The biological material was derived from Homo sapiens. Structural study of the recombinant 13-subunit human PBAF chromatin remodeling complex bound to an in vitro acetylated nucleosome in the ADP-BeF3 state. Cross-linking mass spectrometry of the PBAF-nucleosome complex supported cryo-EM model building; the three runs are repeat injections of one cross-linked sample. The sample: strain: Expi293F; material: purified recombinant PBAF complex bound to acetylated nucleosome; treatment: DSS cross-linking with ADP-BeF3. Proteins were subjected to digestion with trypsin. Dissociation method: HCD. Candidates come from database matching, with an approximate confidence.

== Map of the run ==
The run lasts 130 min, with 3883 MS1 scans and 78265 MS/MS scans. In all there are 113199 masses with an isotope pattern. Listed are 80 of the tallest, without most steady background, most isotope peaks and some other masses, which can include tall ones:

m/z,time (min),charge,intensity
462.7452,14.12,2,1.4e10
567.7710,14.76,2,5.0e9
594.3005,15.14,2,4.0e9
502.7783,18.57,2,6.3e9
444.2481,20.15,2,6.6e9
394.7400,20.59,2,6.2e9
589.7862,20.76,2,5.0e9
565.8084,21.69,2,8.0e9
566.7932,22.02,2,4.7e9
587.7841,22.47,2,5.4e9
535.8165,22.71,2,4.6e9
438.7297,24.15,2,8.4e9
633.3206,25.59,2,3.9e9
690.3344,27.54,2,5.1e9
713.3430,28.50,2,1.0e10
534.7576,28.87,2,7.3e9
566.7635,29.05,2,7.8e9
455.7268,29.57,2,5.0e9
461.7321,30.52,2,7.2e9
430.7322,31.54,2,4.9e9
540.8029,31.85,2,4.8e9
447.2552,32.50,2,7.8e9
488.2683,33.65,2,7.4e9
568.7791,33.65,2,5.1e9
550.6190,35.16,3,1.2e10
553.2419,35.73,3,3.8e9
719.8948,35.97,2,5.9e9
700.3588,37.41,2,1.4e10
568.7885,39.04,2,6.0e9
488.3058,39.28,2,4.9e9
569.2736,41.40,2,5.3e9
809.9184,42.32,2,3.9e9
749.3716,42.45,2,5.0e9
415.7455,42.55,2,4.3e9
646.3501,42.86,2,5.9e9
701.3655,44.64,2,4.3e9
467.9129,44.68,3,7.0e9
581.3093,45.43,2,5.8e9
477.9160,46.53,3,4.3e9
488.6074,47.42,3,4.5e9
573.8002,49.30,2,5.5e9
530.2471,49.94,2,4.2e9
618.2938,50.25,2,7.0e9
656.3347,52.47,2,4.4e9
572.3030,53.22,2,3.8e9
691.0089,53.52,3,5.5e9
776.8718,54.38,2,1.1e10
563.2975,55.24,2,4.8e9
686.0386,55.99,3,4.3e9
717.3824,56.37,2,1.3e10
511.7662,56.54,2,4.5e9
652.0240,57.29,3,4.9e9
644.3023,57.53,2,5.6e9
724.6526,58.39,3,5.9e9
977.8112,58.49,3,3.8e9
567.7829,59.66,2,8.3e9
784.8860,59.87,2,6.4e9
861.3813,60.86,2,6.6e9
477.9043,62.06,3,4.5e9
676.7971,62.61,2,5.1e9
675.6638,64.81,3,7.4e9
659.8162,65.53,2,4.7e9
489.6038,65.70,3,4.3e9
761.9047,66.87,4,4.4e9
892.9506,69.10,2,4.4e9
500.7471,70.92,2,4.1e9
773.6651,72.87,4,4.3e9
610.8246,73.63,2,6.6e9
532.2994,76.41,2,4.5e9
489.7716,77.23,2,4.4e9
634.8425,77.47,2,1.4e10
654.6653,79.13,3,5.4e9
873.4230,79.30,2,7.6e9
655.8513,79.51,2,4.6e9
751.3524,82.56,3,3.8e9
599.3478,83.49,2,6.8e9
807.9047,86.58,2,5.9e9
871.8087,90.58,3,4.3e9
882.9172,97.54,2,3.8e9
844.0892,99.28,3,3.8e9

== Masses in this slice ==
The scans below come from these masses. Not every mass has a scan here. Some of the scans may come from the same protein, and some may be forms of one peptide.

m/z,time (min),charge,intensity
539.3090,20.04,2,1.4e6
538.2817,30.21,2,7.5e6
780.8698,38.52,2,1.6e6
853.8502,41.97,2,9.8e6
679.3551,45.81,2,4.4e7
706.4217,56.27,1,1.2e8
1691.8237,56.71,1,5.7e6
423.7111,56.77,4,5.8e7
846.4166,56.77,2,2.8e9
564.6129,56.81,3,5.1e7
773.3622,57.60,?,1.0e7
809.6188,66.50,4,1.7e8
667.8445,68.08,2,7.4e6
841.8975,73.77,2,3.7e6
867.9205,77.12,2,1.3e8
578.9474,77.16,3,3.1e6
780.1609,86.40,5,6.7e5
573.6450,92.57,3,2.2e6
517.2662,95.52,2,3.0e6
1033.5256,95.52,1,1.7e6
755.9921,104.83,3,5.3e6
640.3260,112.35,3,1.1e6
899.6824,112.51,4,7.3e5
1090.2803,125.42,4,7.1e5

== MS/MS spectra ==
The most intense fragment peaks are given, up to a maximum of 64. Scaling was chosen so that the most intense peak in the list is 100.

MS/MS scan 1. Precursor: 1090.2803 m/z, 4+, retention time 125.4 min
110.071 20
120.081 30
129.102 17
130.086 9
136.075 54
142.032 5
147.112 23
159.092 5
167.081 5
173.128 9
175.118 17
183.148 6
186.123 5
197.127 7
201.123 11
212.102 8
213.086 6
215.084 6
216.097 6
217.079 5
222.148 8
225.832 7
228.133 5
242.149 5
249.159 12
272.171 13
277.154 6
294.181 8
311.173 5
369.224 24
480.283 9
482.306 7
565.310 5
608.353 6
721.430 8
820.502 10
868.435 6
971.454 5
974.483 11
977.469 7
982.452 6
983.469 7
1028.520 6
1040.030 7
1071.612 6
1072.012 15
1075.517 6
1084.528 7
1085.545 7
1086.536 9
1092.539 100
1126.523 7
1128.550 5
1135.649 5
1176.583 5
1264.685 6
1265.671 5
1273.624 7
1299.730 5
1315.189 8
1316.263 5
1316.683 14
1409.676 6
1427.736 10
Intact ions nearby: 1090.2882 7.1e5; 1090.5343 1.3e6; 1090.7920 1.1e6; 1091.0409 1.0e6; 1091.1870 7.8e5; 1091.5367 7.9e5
Proposed peptides:
* SLGDLEKDVM[Oxidation]LLC[Carbamidomethyl]HN[Deamidated]AQTFNLEGSQIYEDSIVLQSVFK | 55%
* SLGDLEKDVM[Oxidation]LLC[Carbamidomethyl]HNAQTFN[Deamidated]LEGSQIYEDSIVLQSVFK | 15%
* SLGDLEKDVM[Oxidation]LLC[Carbamidomethyl]HNAQ[Deamidated]TFNLEGSQIYEDSIVLQSVFK | 10%
Positional isomers that this scan does not fully resolve.
Protein: SWI/SNF-related matrix-associated actin-dependent regulator of chromatin subfamily A member 2 (SMARCA2, P51531), if the peptide is right
Peak annotations, taking the likeliest candidate:
m/z 147.112: y1
m/z 294.181: y2
m/z 197.127: y3++
m/z 480.283: y4
m/z 721.430: y6
m/z 820.502: y7
m/z 1135.649: y10
m/z 1264.685: y11
m/z 1427.736: y12
m/z 1085.545: y28+++
m/z 201.123: b2
m/z 971.454: b17++
m/z 1273.624: b22++
m/z 1409.676: b25++
m/z 129.102: y1-H2O
m/z 130.086: y1-NH3
m/z 277.154: y2-NH3
m/z 173.128: a2
m/z 110.071: immonium H
m/z 120.081: immonium F
m/z 136.075: immonium Y

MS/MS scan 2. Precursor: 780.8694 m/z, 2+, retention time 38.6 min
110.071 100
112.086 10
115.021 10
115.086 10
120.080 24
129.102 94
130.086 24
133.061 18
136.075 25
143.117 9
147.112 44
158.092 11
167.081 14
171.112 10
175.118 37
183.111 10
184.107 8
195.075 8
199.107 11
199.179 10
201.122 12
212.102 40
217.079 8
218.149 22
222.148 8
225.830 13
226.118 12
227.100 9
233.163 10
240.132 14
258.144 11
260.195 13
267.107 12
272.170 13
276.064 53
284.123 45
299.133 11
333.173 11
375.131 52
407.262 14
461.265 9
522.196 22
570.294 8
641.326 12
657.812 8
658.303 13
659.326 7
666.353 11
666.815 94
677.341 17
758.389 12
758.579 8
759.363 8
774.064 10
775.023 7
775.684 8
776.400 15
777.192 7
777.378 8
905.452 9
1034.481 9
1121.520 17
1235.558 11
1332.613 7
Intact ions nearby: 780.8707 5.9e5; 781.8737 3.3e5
Proposed peptides:
* LDPNSEEVSEKDAK | 99%
Protein: SWI/SNF-related matrix-associated actin-dependent regulator of chromatin subfamily A member 2 (SMARCA2, P51531)
Peak annotations:
m/z 147.112: y1
m/z 218.149: y2
m/z 333.173: y3
m/z 461.265: y4
m/z 677.341: y6
m/z 776.400: y7
m/z 905.452: y8
m/z 1034.481: y9
m/z 1121.520: y10
m/z 1235.558: y11
m/z 1332.613: y12
m/z 666.815: y12++
m/z 129.102: y1-H2O
m/z 130.086: y1-NH3
m/z 659.326: y6-H2O
m/z 758.389: y7-H2O
m/z 657.812: y12-H2O++
m/z 658.303: y12-NH3++
m/z 201.122: a2
m/z 299.133: internal PNS

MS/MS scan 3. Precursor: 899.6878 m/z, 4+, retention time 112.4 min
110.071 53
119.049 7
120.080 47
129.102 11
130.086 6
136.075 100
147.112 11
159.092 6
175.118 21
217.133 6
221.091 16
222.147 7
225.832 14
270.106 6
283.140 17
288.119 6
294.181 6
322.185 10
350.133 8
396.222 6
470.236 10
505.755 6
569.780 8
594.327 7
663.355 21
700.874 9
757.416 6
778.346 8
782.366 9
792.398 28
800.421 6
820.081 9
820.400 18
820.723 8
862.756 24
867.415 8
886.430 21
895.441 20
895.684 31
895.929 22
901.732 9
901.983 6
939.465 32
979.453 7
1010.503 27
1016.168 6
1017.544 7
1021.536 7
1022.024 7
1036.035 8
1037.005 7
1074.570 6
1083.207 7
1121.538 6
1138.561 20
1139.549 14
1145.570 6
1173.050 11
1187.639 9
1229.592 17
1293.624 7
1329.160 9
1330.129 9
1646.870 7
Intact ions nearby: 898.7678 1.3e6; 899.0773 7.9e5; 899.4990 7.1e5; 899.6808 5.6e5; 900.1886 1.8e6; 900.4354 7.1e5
Proposed peptides:
* YGETVYC[Carbamidomethyl]HTSPFLGSLHPGQLLQAFENNLFR | 90%
Protein: Transcription initiation factor TFIID subunit 1 (TAF1, P21675)
Peak annotations:
m/z 175.118: y1
m/z 322.185: y2
m/z 663.355: y5
m/z 792.398: y6
m/z 939.465: y7
m/z 470.236: y7++
m/z 1010.503: y8
m/z 505.755: y8++
m/z 1138.561: y9
m/z 569.780: y9++
m/z 1646.870: y14
m/z 1016.168: y26+++
m/z 221.091: b2
m/z 350.133: b3
m/z 778.346: b13++
m/z 1173.050: b21++
m/z 782.366: b21+++
m/z 1229.592: b22++
m/z 1293.624: b23++
m/z 862.756: b23+++
m/z 886.430: b24+++
m/z 1121.538: y9-NH3
m/z 270.106: internal GET-H2O
m/z 283.140: internal PGQ
m/z 288.119: internal GET
m/z 396.222: internal PGQL
m/z 110.071: immonium H
m/z 120.080: immonium F
m/z 136.075: immonium Y

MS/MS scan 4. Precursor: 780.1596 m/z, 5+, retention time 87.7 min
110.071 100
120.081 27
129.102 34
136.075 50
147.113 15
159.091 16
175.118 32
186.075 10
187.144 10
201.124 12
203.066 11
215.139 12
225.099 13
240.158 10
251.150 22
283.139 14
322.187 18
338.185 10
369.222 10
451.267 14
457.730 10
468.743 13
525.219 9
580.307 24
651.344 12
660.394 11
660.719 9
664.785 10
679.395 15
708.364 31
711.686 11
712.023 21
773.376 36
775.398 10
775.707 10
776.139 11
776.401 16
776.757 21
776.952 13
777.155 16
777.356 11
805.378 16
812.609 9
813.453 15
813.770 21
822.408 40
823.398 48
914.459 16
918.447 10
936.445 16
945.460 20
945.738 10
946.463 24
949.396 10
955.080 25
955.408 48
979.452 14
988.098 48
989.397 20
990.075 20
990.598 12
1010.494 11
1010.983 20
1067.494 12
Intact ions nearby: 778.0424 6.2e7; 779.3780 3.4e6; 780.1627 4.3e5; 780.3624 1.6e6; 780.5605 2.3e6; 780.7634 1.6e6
Proposed peptides:
* IC[Carbamidomethyl]NHPYMFQHIEESFAEHLGYSNGVINGAELYR with an M+1 precursor | 45%
* IC[Carbamidomethyl]NHPYMFQHIEESFAEHLGYSN[Deamidated]GVINGAELYR | 20%
Protein: SWI/SNF-related matrix-associated actin-dependent regulator of chromatin subfamily A member 2 (SMARCA2, P51531), if the peptide is right
Peak annotations, taking the likeliest candidate:
m/z 175.118: y1
m/z 338.185: y2
m/z 451.267: y3
m/z 580.307: y4
m/z 651.344: y5
m/z 708.364: y6
m/z 822.408: y7
m/z 946.463: y17++
m/z 525.219: b4
m/z 664.785: b10++
m/z 805.378: y7-NH3
m/z 110.071: immonium H
m/z 120.081: immonium F
m/z 136.075: immonium Y

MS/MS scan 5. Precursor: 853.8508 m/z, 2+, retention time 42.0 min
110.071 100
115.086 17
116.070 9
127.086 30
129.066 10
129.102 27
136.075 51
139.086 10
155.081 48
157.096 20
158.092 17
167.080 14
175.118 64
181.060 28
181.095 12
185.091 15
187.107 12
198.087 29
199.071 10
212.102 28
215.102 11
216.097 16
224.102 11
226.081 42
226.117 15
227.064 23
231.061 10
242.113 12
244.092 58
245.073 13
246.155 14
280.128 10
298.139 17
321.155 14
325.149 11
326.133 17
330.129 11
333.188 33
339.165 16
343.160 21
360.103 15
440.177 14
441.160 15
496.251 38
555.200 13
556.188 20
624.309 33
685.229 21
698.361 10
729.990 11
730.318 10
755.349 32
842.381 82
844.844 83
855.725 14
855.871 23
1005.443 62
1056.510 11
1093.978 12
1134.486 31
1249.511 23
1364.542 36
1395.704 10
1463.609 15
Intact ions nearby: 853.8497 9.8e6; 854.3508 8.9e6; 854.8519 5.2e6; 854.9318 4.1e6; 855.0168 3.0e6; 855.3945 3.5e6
Proposed peptides:
* QDVDDEYSMQYSAR | 99%
Protein: SWI/SNF-related matrix-associated actin-dependent regulator of chromatin subfamily A member 2 (SMARCA2, P51531)
Peak annotations:
m/z 175.118: y1
m/z 246.155: y2
m/z 333.188: y3
m/z 496.251: y4
m/z 624.309: y5
m/z 755.349: y6
m/z 842.381: y7
m/z 1005.443: y8
m/z 1134.486: y9
m/z 1249.511: y10
m/z 1364.542: y11
m/z 1463.609: y12
m/z 244.092: b2
m/z 343.160: b3
m/z 158.092: y1-NH3
m/z 226.081: b2-H2O
m/z 227.064: b2-NH3
m/z 325.149: b3-H2O
m/z 326.133: b3-NH3
m/z 440.177: b4-H2O
m/z 441.160: b4-NH3
m/z 555.200: b5-H2O
m/z 556.188: b5-NH3
m/z 685.229: b6-NH3
m/z 216.097: a2
m/z 844.844: parent-H2O++
m/z 187.107: internal DV-CO
m/z 215.102: internal DV
m/z 231.061: internal DD
m/z 330.129: internal DVD
m/z 360.103: internal DDE
m/z 136.075: immonium Y

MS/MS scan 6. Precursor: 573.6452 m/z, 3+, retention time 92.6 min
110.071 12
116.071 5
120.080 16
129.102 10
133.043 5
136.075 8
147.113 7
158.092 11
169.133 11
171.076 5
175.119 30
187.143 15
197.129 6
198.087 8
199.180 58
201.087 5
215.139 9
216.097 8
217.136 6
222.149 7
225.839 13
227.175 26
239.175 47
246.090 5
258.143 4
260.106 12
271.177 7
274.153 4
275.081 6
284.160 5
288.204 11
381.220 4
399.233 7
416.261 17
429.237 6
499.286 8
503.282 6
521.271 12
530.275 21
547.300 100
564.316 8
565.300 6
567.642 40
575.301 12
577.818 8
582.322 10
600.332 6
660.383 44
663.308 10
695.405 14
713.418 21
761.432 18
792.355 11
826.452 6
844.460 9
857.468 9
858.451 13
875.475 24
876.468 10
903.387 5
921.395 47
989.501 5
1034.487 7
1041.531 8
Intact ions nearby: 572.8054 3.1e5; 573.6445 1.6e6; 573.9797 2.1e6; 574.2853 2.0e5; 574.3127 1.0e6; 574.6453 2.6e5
Proposed peptides:
* GKGGAKTLMNTIMQLR | 90%
Protein: SWI/SNF-related matrix-associated actin-dependent regulator of chromatin subfamily A member 2 (SMARCA2, P51531)
Peak annotations:
m/z 175.119: y1
m/z 288.204: y2
m/z 416.261: y3
m/z 547.300: y4
m/z 274.153: y4++
m/z 660.383: y5
m/z 761.432: y6
m/z 381.220: y6++
m/z 875.475: y7
m/z 844.460: b9
m/z 158.092: y1-NH3
m/z 271.177: y2-NH3
m/z 399.233: y3-NH3
m/z 857.468: y7-H2O
m/z 858.451: y7-NH3
m/z 429.237: y7-H2O++
m/z 826.452: b9-H2O
m/z 521.271: b11-H2O++
m/z 577.818: b12-H2O++
m/z 567.642: parent-H2O+++
m/z 187.143: internal TL-CO
m/z 197.129: internal TL-H2O
m/z 198.087: internal NT-H2O
m/z 215.139: internal TL
m/z 216.097: internal NT
m/z 246.090: internal MN
m/z 260.106: internal MQ

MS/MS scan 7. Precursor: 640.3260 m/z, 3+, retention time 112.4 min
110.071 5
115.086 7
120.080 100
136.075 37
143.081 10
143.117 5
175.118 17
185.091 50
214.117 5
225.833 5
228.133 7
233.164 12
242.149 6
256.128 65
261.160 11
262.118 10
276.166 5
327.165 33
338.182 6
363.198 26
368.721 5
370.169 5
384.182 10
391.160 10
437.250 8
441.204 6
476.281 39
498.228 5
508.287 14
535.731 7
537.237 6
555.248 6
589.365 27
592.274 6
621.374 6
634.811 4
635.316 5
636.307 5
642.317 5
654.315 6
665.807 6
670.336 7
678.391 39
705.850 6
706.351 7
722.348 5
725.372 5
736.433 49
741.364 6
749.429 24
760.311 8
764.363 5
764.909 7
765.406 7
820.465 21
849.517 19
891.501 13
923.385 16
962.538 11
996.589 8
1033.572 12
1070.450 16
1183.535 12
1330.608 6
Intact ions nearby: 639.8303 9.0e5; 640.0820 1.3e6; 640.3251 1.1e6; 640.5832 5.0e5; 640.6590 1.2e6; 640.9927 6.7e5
Proposed peptides:
* FNEPGSQYFIFLLSTR | 99%
Protein: SWI/SNF-related matrix-associated actin-dependent regulator of chromatin subfamily A member 2 (SMARCA2, P51531)
Peak annotations:
m/z 175.118: y1
m/z 276.166: y2
m/z 363.198: y3
m/z 476.281: y4
m/z 589.365: y5
m/z 736.433: y6
m/z 368.721: y6++
m/z 849.517: y7
m/z 996.589: y8
m/z 764.909: y13++
m/z 262.118: b2
m/z 391.160: b3
m/z 923.385: b8
m/z 1070.450: b9
m/z 1183.535: b10
m/z 1330.608: b11
m/z 233.164: internal FI-CO
m/z 261.160: internal FI
m/z 370.169: internal PGSQ
m/z 120.080: immonium F
m/z 136.075: immonium Y
m/z 765.406: y13++ M+1

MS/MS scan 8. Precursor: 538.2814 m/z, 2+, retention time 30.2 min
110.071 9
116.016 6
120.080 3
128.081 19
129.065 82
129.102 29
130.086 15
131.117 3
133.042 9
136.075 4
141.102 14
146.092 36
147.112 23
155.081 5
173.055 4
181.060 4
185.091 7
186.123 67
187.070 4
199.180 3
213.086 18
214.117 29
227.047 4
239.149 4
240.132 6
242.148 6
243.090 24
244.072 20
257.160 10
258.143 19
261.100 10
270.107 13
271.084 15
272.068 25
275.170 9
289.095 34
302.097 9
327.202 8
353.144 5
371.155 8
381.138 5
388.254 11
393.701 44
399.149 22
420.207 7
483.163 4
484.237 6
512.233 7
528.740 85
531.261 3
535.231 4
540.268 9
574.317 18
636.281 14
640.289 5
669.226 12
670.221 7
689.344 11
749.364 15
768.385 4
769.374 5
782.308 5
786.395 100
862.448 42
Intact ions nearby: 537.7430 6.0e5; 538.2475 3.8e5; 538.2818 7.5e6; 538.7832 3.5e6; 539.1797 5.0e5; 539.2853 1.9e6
Proposed peptides:
* [Carbamyl]-GILLTDGSEK | 80%
Protein: SWI/SNF-related matrix-associated actin-dependent regulator of chromatin subfamily A member 2 (SMARCA2, P51531), if the peptide is right
Peak annotations:
m/z 147.112: y1
m/z 420.207: y4
m/z 535.231: y5
m/z 636.281: y6
m/z 749.364: y7
m/z 862.448: y8
m/z 214.117: b2
m/z 327.202: b3
m/z 129.102: y1-H2O
m/z 130.086: y1-NH3
m/z 258.143: y2-H2O
m/z 186.123: a2

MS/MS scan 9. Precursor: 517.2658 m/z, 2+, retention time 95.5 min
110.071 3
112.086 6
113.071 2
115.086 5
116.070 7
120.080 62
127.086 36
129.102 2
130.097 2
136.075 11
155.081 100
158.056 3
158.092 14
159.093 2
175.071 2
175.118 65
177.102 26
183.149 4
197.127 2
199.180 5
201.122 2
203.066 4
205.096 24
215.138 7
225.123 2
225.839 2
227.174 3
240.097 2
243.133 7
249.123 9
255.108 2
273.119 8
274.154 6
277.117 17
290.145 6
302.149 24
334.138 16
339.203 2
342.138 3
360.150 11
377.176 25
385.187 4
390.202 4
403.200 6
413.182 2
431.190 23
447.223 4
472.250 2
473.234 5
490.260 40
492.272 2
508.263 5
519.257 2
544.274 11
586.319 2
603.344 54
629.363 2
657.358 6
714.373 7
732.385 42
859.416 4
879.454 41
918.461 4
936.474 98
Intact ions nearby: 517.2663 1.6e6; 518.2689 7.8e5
Proposed peptides:
* KDSAAALSDR | 99%
Protein: Rap guanine nucleotide exchange factor 5 (RAPGEF5, Q92565)
Peak annotations:
m/z 175.118: y1
m/z 290.145: y2
m/z 377.176: y3
m/z 490.260: y4
m/z 473.234: b5
m/z 544.274: b6
m/z 657.358: b7
m/z 859.416: b9
m/z 158.092: y1-NH3
m/z 273.119: y2-NH3
m/z 360.150: y3-NH3
m/z 472.250: y4-H2O
m/z 629.363: a7
m/z 508.263: parent-H2O++
m/z 112.086: immonium R-NH3

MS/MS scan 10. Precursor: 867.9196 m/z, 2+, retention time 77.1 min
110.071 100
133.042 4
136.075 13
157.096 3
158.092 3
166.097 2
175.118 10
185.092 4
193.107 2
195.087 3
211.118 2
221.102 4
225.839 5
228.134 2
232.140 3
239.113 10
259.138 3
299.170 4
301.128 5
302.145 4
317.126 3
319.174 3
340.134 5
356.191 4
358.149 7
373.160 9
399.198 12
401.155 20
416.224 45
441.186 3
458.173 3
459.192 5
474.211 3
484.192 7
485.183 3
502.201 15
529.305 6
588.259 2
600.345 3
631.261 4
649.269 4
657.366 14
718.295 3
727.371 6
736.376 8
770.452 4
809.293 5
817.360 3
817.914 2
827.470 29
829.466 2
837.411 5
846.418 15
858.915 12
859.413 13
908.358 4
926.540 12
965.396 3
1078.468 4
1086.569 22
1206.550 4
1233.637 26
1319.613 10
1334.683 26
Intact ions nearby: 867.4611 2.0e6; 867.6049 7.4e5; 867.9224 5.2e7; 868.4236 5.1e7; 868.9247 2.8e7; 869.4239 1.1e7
Proposed peptides:
* [Carbamyl]-GYHTFC[Carbamidomethyl]VGLGAIPSGR | 85%
Protein: PHD finger protein 10 (PHF10, Q8WUB8)
Peak annotations:
m/z 175.118: y1
m/z 232.140: y2
m/z 319.174: y3
m/z 416.224: y4
m/z 529.305: y5
m/z 600.345: y6
m/z 657.366: y7
m/z 770.452: y8
m/z 827.470: y9
m/z 926.540: y10
m/z 1086.569: y11
m/z 1233.637: y12
m/z 1334.683: y13
m/z 736.376: y14++
m/z 817.914: y15++
m/z 401.155: b3
m/z 502.201: b4
m/z 649.269: b5
m/z 809.293: b6
m/z 908.358: b7
m/z 965.396: b8
m/z 1078.468: b9
m/z 1319.613: b12
m/z 158.092: y1-NH3
m/z 302.145: y3-NH3
m/z 399.198: y4-NH3
m/z 727.371: y14-H2O++
m/z 484.192: b4-H2O
m/z 631.261: b5-H2O
m/z 373.160: a3
m/z 474.211: a4
m/z 858.915: parent-H2O++
m/z 859.413: parent-NH3++
m/z 157.096: internal VG
m/z 185.092: internal PS
m/z 211.118: internal HT-CO
m/z 221.102: internal HT-H2O
m/z 228.134: internal GLG
m/z 239.113: internal HT
m/z 299.170: internal GLGA
m/z 301.128: internal YH
m/z 317.126: internal C[Carbamidomethyl]VG
m/z 110.071: immonium H
m/z 133.042: immonium C(cam)
m/z 136.075: immonium Y

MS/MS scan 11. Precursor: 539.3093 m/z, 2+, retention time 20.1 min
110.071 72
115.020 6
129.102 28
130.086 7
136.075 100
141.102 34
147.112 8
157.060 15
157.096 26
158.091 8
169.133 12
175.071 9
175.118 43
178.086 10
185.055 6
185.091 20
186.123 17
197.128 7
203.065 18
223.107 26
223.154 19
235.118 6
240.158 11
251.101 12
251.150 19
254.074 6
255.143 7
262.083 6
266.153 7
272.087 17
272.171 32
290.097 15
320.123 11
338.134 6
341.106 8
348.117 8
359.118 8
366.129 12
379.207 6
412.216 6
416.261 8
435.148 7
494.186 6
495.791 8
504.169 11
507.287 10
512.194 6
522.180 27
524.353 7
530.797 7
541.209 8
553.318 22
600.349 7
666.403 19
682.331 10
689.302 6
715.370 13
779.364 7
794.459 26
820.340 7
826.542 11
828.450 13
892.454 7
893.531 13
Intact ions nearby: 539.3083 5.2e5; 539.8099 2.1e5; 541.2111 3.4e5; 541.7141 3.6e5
Proposed peptides:
* SPVQLHQLR | 99%
Protein: SWI/SNF-related matrix-associated actin-dependent regulator of chromatin subfamily A member 2 (SMARCA2, P51531)
Peak annotations:
m/z 175.118: y1
m/z 416.261: y3
m/z 553.318: y4
m/z 666.403: y5
m/z 794.459: y6
m/z 893.531: y7
m/z 495.791: y8++
m/z 185.091: b2
m/z 412.216: b4
m/z 158.091: y1-NH3
m/z 266.153: b3-H2O
m/z 507.287: b5-H2O
m/z 157.096: a2
m/z 530.797: parent-NH3++
m/z 379.207: internal QLH
m/z 110.071: immonium H

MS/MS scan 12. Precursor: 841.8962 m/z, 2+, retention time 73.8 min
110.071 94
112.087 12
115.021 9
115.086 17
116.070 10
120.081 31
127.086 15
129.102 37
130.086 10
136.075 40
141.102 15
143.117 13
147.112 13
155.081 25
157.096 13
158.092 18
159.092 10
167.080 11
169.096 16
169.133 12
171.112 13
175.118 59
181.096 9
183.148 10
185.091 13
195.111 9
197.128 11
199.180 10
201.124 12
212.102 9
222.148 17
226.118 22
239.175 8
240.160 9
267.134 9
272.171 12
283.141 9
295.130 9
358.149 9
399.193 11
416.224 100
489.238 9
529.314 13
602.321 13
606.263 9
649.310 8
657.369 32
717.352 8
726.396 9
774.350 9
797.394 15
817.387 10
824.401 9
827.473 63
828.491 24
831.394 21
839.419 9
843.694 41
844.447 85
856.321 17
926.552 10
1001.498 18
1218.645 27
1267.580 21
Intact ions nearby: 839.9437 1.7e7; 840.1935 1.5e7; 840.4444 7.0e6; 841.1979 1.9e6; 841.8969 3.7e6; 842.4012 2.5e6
Against scan 10, this peptide measures about 52.05 Da lighter. Shared peaks include scan 10's y1, y4, y5, y7, y9 and y10. Shifted by that mass: scan 10's b7 to 856.321, b12 to 1267.580.
Proposed peptides:
* GYHTFC[Trioxidation]VGLGAIPSGR | 90%
Protein: PHD finger protein 10 (PHF10, Q8WUB8)
Peak annotations:
m/z 175.118: y1
m/z 416.224: y4
m/z 529.314: y5
m/z 657.369: y7
m/z 827.473: y9
m/z 926.552: y10
m/z 358.149: b3
m/z 606.263: b5
m/z 856.321: b7
m/z 1267.580: b12
m/z 158.092: y1-NH3
m/z 399.193: y4-NH3
m/z 129.102: internal VG-CO
m/z 143.117: internal GL-CO
m/z 157.096: internal VG
m/z 167.080: internal PS-H2O
m/z 171.112: internal GL
m/z 185.091: internal PS
m/z 110.071: immonium H
m/z 112.087: immonium R-NH3
m/z 120.081: immonium F
m/z 136.075: immonium Y

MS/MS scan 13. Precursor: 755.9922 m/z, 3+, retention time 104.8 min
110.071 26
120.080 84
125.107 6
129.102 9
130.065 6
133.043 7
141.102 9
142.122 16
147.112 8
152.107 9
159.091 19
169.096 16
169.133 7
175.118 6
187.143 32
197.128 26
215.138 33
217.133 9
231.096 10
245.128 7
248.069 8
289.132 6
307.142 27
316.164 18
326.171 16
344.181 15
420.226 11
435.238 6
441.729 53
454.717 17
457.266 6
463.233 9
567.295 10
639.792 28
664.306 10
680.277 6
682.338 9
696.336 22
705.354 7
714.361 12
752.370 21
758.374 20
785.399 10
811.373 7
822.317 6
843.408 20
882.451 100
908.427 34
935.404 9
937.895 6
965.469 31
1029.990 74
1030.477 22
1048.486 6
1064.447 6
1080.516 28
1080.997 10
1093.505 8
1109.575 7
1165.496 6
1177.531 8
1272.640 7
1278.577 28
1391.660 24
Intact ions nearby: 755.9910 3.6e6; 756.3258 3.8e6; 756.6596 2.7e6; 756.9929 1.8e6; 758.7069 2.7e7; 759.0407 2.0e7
Proposed peptides:
* SC[Carbamidomethyl]STFEQWFNAPFAMTGER | 90%
Protein: SWI/SNF-related matrix-associated actin-dependent regulator of chromatin subfamily A member 2 (SMARCA2, P51531)
Peak annotations:
m/z 175.118: y1
m/z 664.306: y6
m/z 811.373: y7
m/z 908.427: y8
m/z 454.717: y8++
m/z 1093.505: y10
m/z 248.069: b2
m/z 120.080: immonium F
m/z 133.043: immonium C(cam)
m/z 159.091: immonium W

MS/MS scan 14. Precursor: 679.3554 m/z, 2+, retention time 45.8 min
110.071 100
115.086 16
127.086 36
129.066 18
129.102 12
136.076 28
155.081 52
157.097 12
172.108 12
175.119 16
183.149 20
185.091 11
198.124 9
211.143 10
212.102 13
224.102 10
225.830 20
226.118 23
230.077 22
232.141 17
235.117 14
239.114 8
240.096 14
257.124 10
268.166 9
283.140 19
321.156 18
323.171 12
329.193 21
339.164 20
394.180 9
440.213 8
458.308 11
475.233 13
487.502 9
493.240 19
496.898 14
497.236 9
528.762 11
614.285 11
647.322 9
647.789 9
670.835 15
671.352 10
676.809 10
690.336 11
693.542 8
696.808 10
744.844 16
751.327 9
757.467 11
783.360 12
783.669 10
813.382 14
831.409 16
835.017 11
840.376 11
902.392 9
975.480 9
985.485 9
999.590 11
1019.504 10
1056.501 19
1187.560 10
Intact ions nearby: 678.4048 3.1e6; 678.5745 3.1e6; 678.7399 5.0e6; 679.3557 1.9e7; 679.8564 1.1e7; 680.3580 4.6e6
Proposed peptides:
* NDEELNK[Carbamidomethyl]LLGR | 40%
Protein: Histone H2A type 1-B/E (H2AC4, P04908) (or a close relative), if the peptide is right
Peak annotations:
m/z 175.119: y1
m/z 232.141: y2
m/z 458.308: y4
m/z 757.467: y6
m/z 999.590: y8
m/z 230.077: b2

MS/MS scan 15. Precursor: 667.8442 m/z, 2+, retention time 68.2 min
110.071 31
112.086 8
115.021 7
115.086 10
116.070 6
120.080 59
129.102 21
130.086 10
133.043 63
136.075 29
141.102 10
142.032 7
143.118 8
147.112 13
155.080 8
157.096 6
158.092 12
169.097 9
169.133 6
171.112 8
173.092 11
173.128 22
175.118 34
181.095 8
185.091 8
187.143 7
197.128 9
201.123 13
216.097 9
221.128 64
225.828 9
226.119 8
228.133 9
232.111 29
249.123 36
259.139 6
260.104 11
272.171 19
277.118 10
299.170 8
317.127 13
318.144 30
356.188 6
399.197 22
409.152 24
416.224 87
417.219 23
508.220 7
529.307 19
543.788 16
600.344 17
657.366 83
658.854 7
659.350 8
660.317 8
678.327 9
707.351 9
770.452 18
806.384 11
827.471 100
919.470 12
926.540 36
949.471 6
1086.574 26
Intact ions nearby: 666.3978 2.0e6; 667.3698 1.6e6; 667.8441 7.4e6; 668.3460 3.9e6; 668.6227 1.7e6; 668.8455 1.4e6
Compared with scan 12, this peptide measures about 348.10 Da lighter. Shared peaks include scan 12's y1, y4, y5, y7, y9 and y10. Shifted by that mass: that scan's b7 to 508.220 (b4 here), b12 to 919.470 (b9 here).
Proposed peptides:
* TFC[Carbamidomethyl]VGLGAIPSGR | 99%
Protein: PHD finger protein 10 (PHF10, Q8WUB8)
Peak annotations:
m/z 175.118: y1
m/z 416.224: y4
m/z 529.307: y5
m/z 600.344: y6
m/z 657.366: y7
m/z 770.452: y8
m/z 827.471: y9
m/z 926.540: y10
m/z 1086.574: y11
m/z 543.788: y11++
m/z 249.123: b2
m/z 409.152: b3
m/z 508.220: b4
m/z 678.327: b6
m/z 806.384: b8
m/z 919.470: b9
m/z 158.092: y1-NH3
m/z 399.197: y4-NH3
m/z 660.317: b6-H2O
m/z 221.128: a2
m/z 129.102: internal VG-CO
m/z 143.118: internal GL-CO
m/z 157.096: internal VG
m/z 171.112: internal GL
m/z 185.091: internal PS
m/z 228.133: internal GLG
m/z 232.111: internal C[Carbamidomethyl]V-CO
m/z 260.104: internal C[Carbamidomethyl]V
m/z 299.170: internal GLGA
m/z 317.127: internal C[Carbamidomethyl]VG
m/z 112.086: immonium R-NH3
m/z 120.080: immonium F
m/z 133.043: immonium C(cam)

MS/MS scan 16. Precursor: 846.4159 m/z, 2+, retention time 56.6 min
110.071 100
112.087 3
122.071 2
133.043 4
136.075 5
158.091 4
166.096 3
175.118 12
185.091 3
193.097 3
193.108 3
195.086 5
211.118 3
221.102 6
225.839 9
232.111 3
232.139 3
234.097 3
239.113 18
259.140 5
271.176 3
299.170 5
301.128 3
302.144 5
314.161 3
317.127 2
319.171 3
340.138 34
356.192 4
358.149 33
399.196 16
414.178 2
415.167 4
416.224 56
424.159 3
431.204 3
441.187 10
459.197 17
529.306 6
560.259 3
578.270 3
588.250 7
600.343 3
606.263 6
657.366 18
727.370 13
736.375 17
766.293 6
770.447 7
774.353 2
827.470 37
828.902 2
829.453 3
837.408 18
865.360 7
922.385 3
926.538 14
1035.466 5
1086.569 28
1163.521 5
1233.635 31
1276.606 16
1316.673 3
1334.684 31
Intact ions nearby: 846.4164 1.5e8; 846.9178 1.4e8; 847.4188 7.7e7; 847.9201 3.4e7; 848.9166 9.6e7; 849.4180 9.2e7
Relative to scan 12, the neutral mass is about 9.04 Da heavier. Shared peaks include that scan's b3, b5, y1, y4, y5, y7, y9 and y10. Shifted by that mass: scan 12's b7 to 865.360, b12 to 1276.606.
Proposed peptides:
* GYHTFC[Carbamidomethyl]VGLGAIPSGR | 99%
Protein: PHD finger protein 10 (PHF10, Q8WUB8)
Peak annotations:
m/z 175.118: y1
m/z 232.139: y2
m/z 319.171: y3
m/z 416.224: y4
m/z 529.306: y5
m/z 600.343: y6
m/z 657.366: y7
m/z 770.447: y8
m/z 827.470: y9
m/z 926.538: y10
m/z 1086.569: y11
m/z 1233.635: y12
m/z 1334.684: y13
m/z 736.375: y14++
m/z 358.149: b3
m/z 459.197: b4
m/z 606.263: b5
m/z 766.293: b6
m/z 865.360: b7
m/z 922.385: b8
m/z 1035.466: b9
m/z 1163.521: b11
m/z 1276.606: b12
m/z 158.091: y1-NH3
m/z 302.144: y3-NH3
m/z 399.196: y4-NH3
m/z 1316.673: y13-H2O
m/z 727.370: y14-H2O++
m/z 340.138: b3-H2O
m/z 441.187: b4-H2O
m/z 588.250: b5-H2O
m/z 193.097: a2
m/z 431.204: a4
m/z 578.270: a5
m/z 837.408: parent-H2O++
m/z 185.091: internal PS
m/z 211.118: internal HT-CO
m/z 221.102: internal HT-H2O
m/z 239.113: internal HT
m/z 299.170: internal GLGA
m/z 301.128: internal YH
m/z 317.127: internal C[Carbamidomethyl]VG
m/z 110.071: immonium H
m/z 112.087: immonium R-NH3
m/z 133.043: immonium C(cam)
m/z 136.075: immonium Y

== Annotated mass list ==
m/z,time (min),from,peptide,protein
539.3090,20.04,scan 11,SPVQLHQLR,SMARCA2
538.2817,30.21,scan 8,[Carbamyl]-GILLTDGSEK (uncertain),"SMARCA2, if the peptide is right"
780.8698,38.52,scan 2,LDPNSEEVSEKDAK,SMARCA2
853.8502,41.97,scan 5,QDVDDEYSMQYSAR,SMARCA2
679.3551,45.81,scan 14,NDEELNK[Carbamidomethyl]LLGR (only a guess),"H2AC4 (or a close relative), if the peptide is right"
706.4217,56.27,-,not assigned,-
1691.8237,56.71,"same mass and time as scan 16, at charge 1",GYHTFC[Carbamidomethyl]VGLGAIPSGR,PHF10
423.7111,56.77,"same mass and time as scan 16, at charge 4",GYHTFC[Carbamidomethyl]VGLGAIPSGR,PHF10
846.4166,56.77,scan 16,GYHTFC[Carbamidomethyl]VGLGAIPSGR,PHF10
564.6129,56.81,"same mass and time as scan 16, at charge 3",GYHTFC[Carbamidomethyl]VGLGAIPSGR,PHF10
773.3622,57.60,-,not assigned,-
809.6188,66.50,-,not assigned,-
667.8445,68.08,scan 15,TFC[Carbamidomethyl]VGLGAIPSGR,PHF10
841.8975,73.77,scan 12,GYHTFC[Trioxidation]VGLGAIPSGR,PHF10
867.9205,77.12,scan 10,[Carbamyl]-GYHTFC[Carbamidomethyl]VGLGAIPSGR,PHF10
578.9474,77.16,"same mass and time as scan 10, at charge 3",[Carbamyl]-GYHTFC[Carbamidomethyl]VGLGAIPSGR,PHF10
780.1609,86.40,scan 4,IC[Carbamidomethyl]NHPYMFQHIEESFAEHLGYSNGVINGAELYR with an M+1 precursor (only a guess),"SMARCA2, if the peptide is right"
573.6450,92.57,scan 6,GKGGAKTLMNTIMQLR,SMARCA2
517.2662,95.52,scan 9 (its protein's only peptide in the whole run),KDSAAALSDR,RAPGEF5 (rests on one peptide)
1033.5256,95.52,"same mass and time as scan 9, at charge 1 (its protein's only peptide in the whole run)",KDSAAALSDR,RAPGEF5 (rests on one peptide)
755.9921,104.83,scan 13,SC[Carbamidomethyl]STFEQWFNAPFAMTGER,SMARCA2
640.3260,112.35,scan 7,FNEPGSQYFIFLLSTR,SMARCA2
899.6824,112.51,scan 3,YGETVYC[Carbamidomethyl]HTSPFLGSLHPGQLLQAFENNLFR,TAF1
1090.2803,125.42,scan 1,SLGDLEKDVM[Oxidation]LLC[Carbamidomethyl]HN[Deamidated]AQTFNLEGSQIYEDSIVLQSVFK (uncertain),"SMARCA2, if the peptide is right"

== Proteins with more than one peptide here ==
- Scans 2, 5, 6, 7, 11 and 13: 6 peptides of SWI/SNF-related matrix-associated actin-dependent regulator of chromatin subfamily A member 2 (SMARCA2, P51531). These scans cover residues 175-183, 662-675, 683-696, 905-923, 998-1013 and 1112-1127 of its 1590 residues. Scans 1, 4 and 8 may belong here too.
- Scans 10, 12, 15 and 16: 2 peptides of PHD finger protein 10 (PHF10, Q8WUB8). These scans cover residues 457-472 of its 498 residues.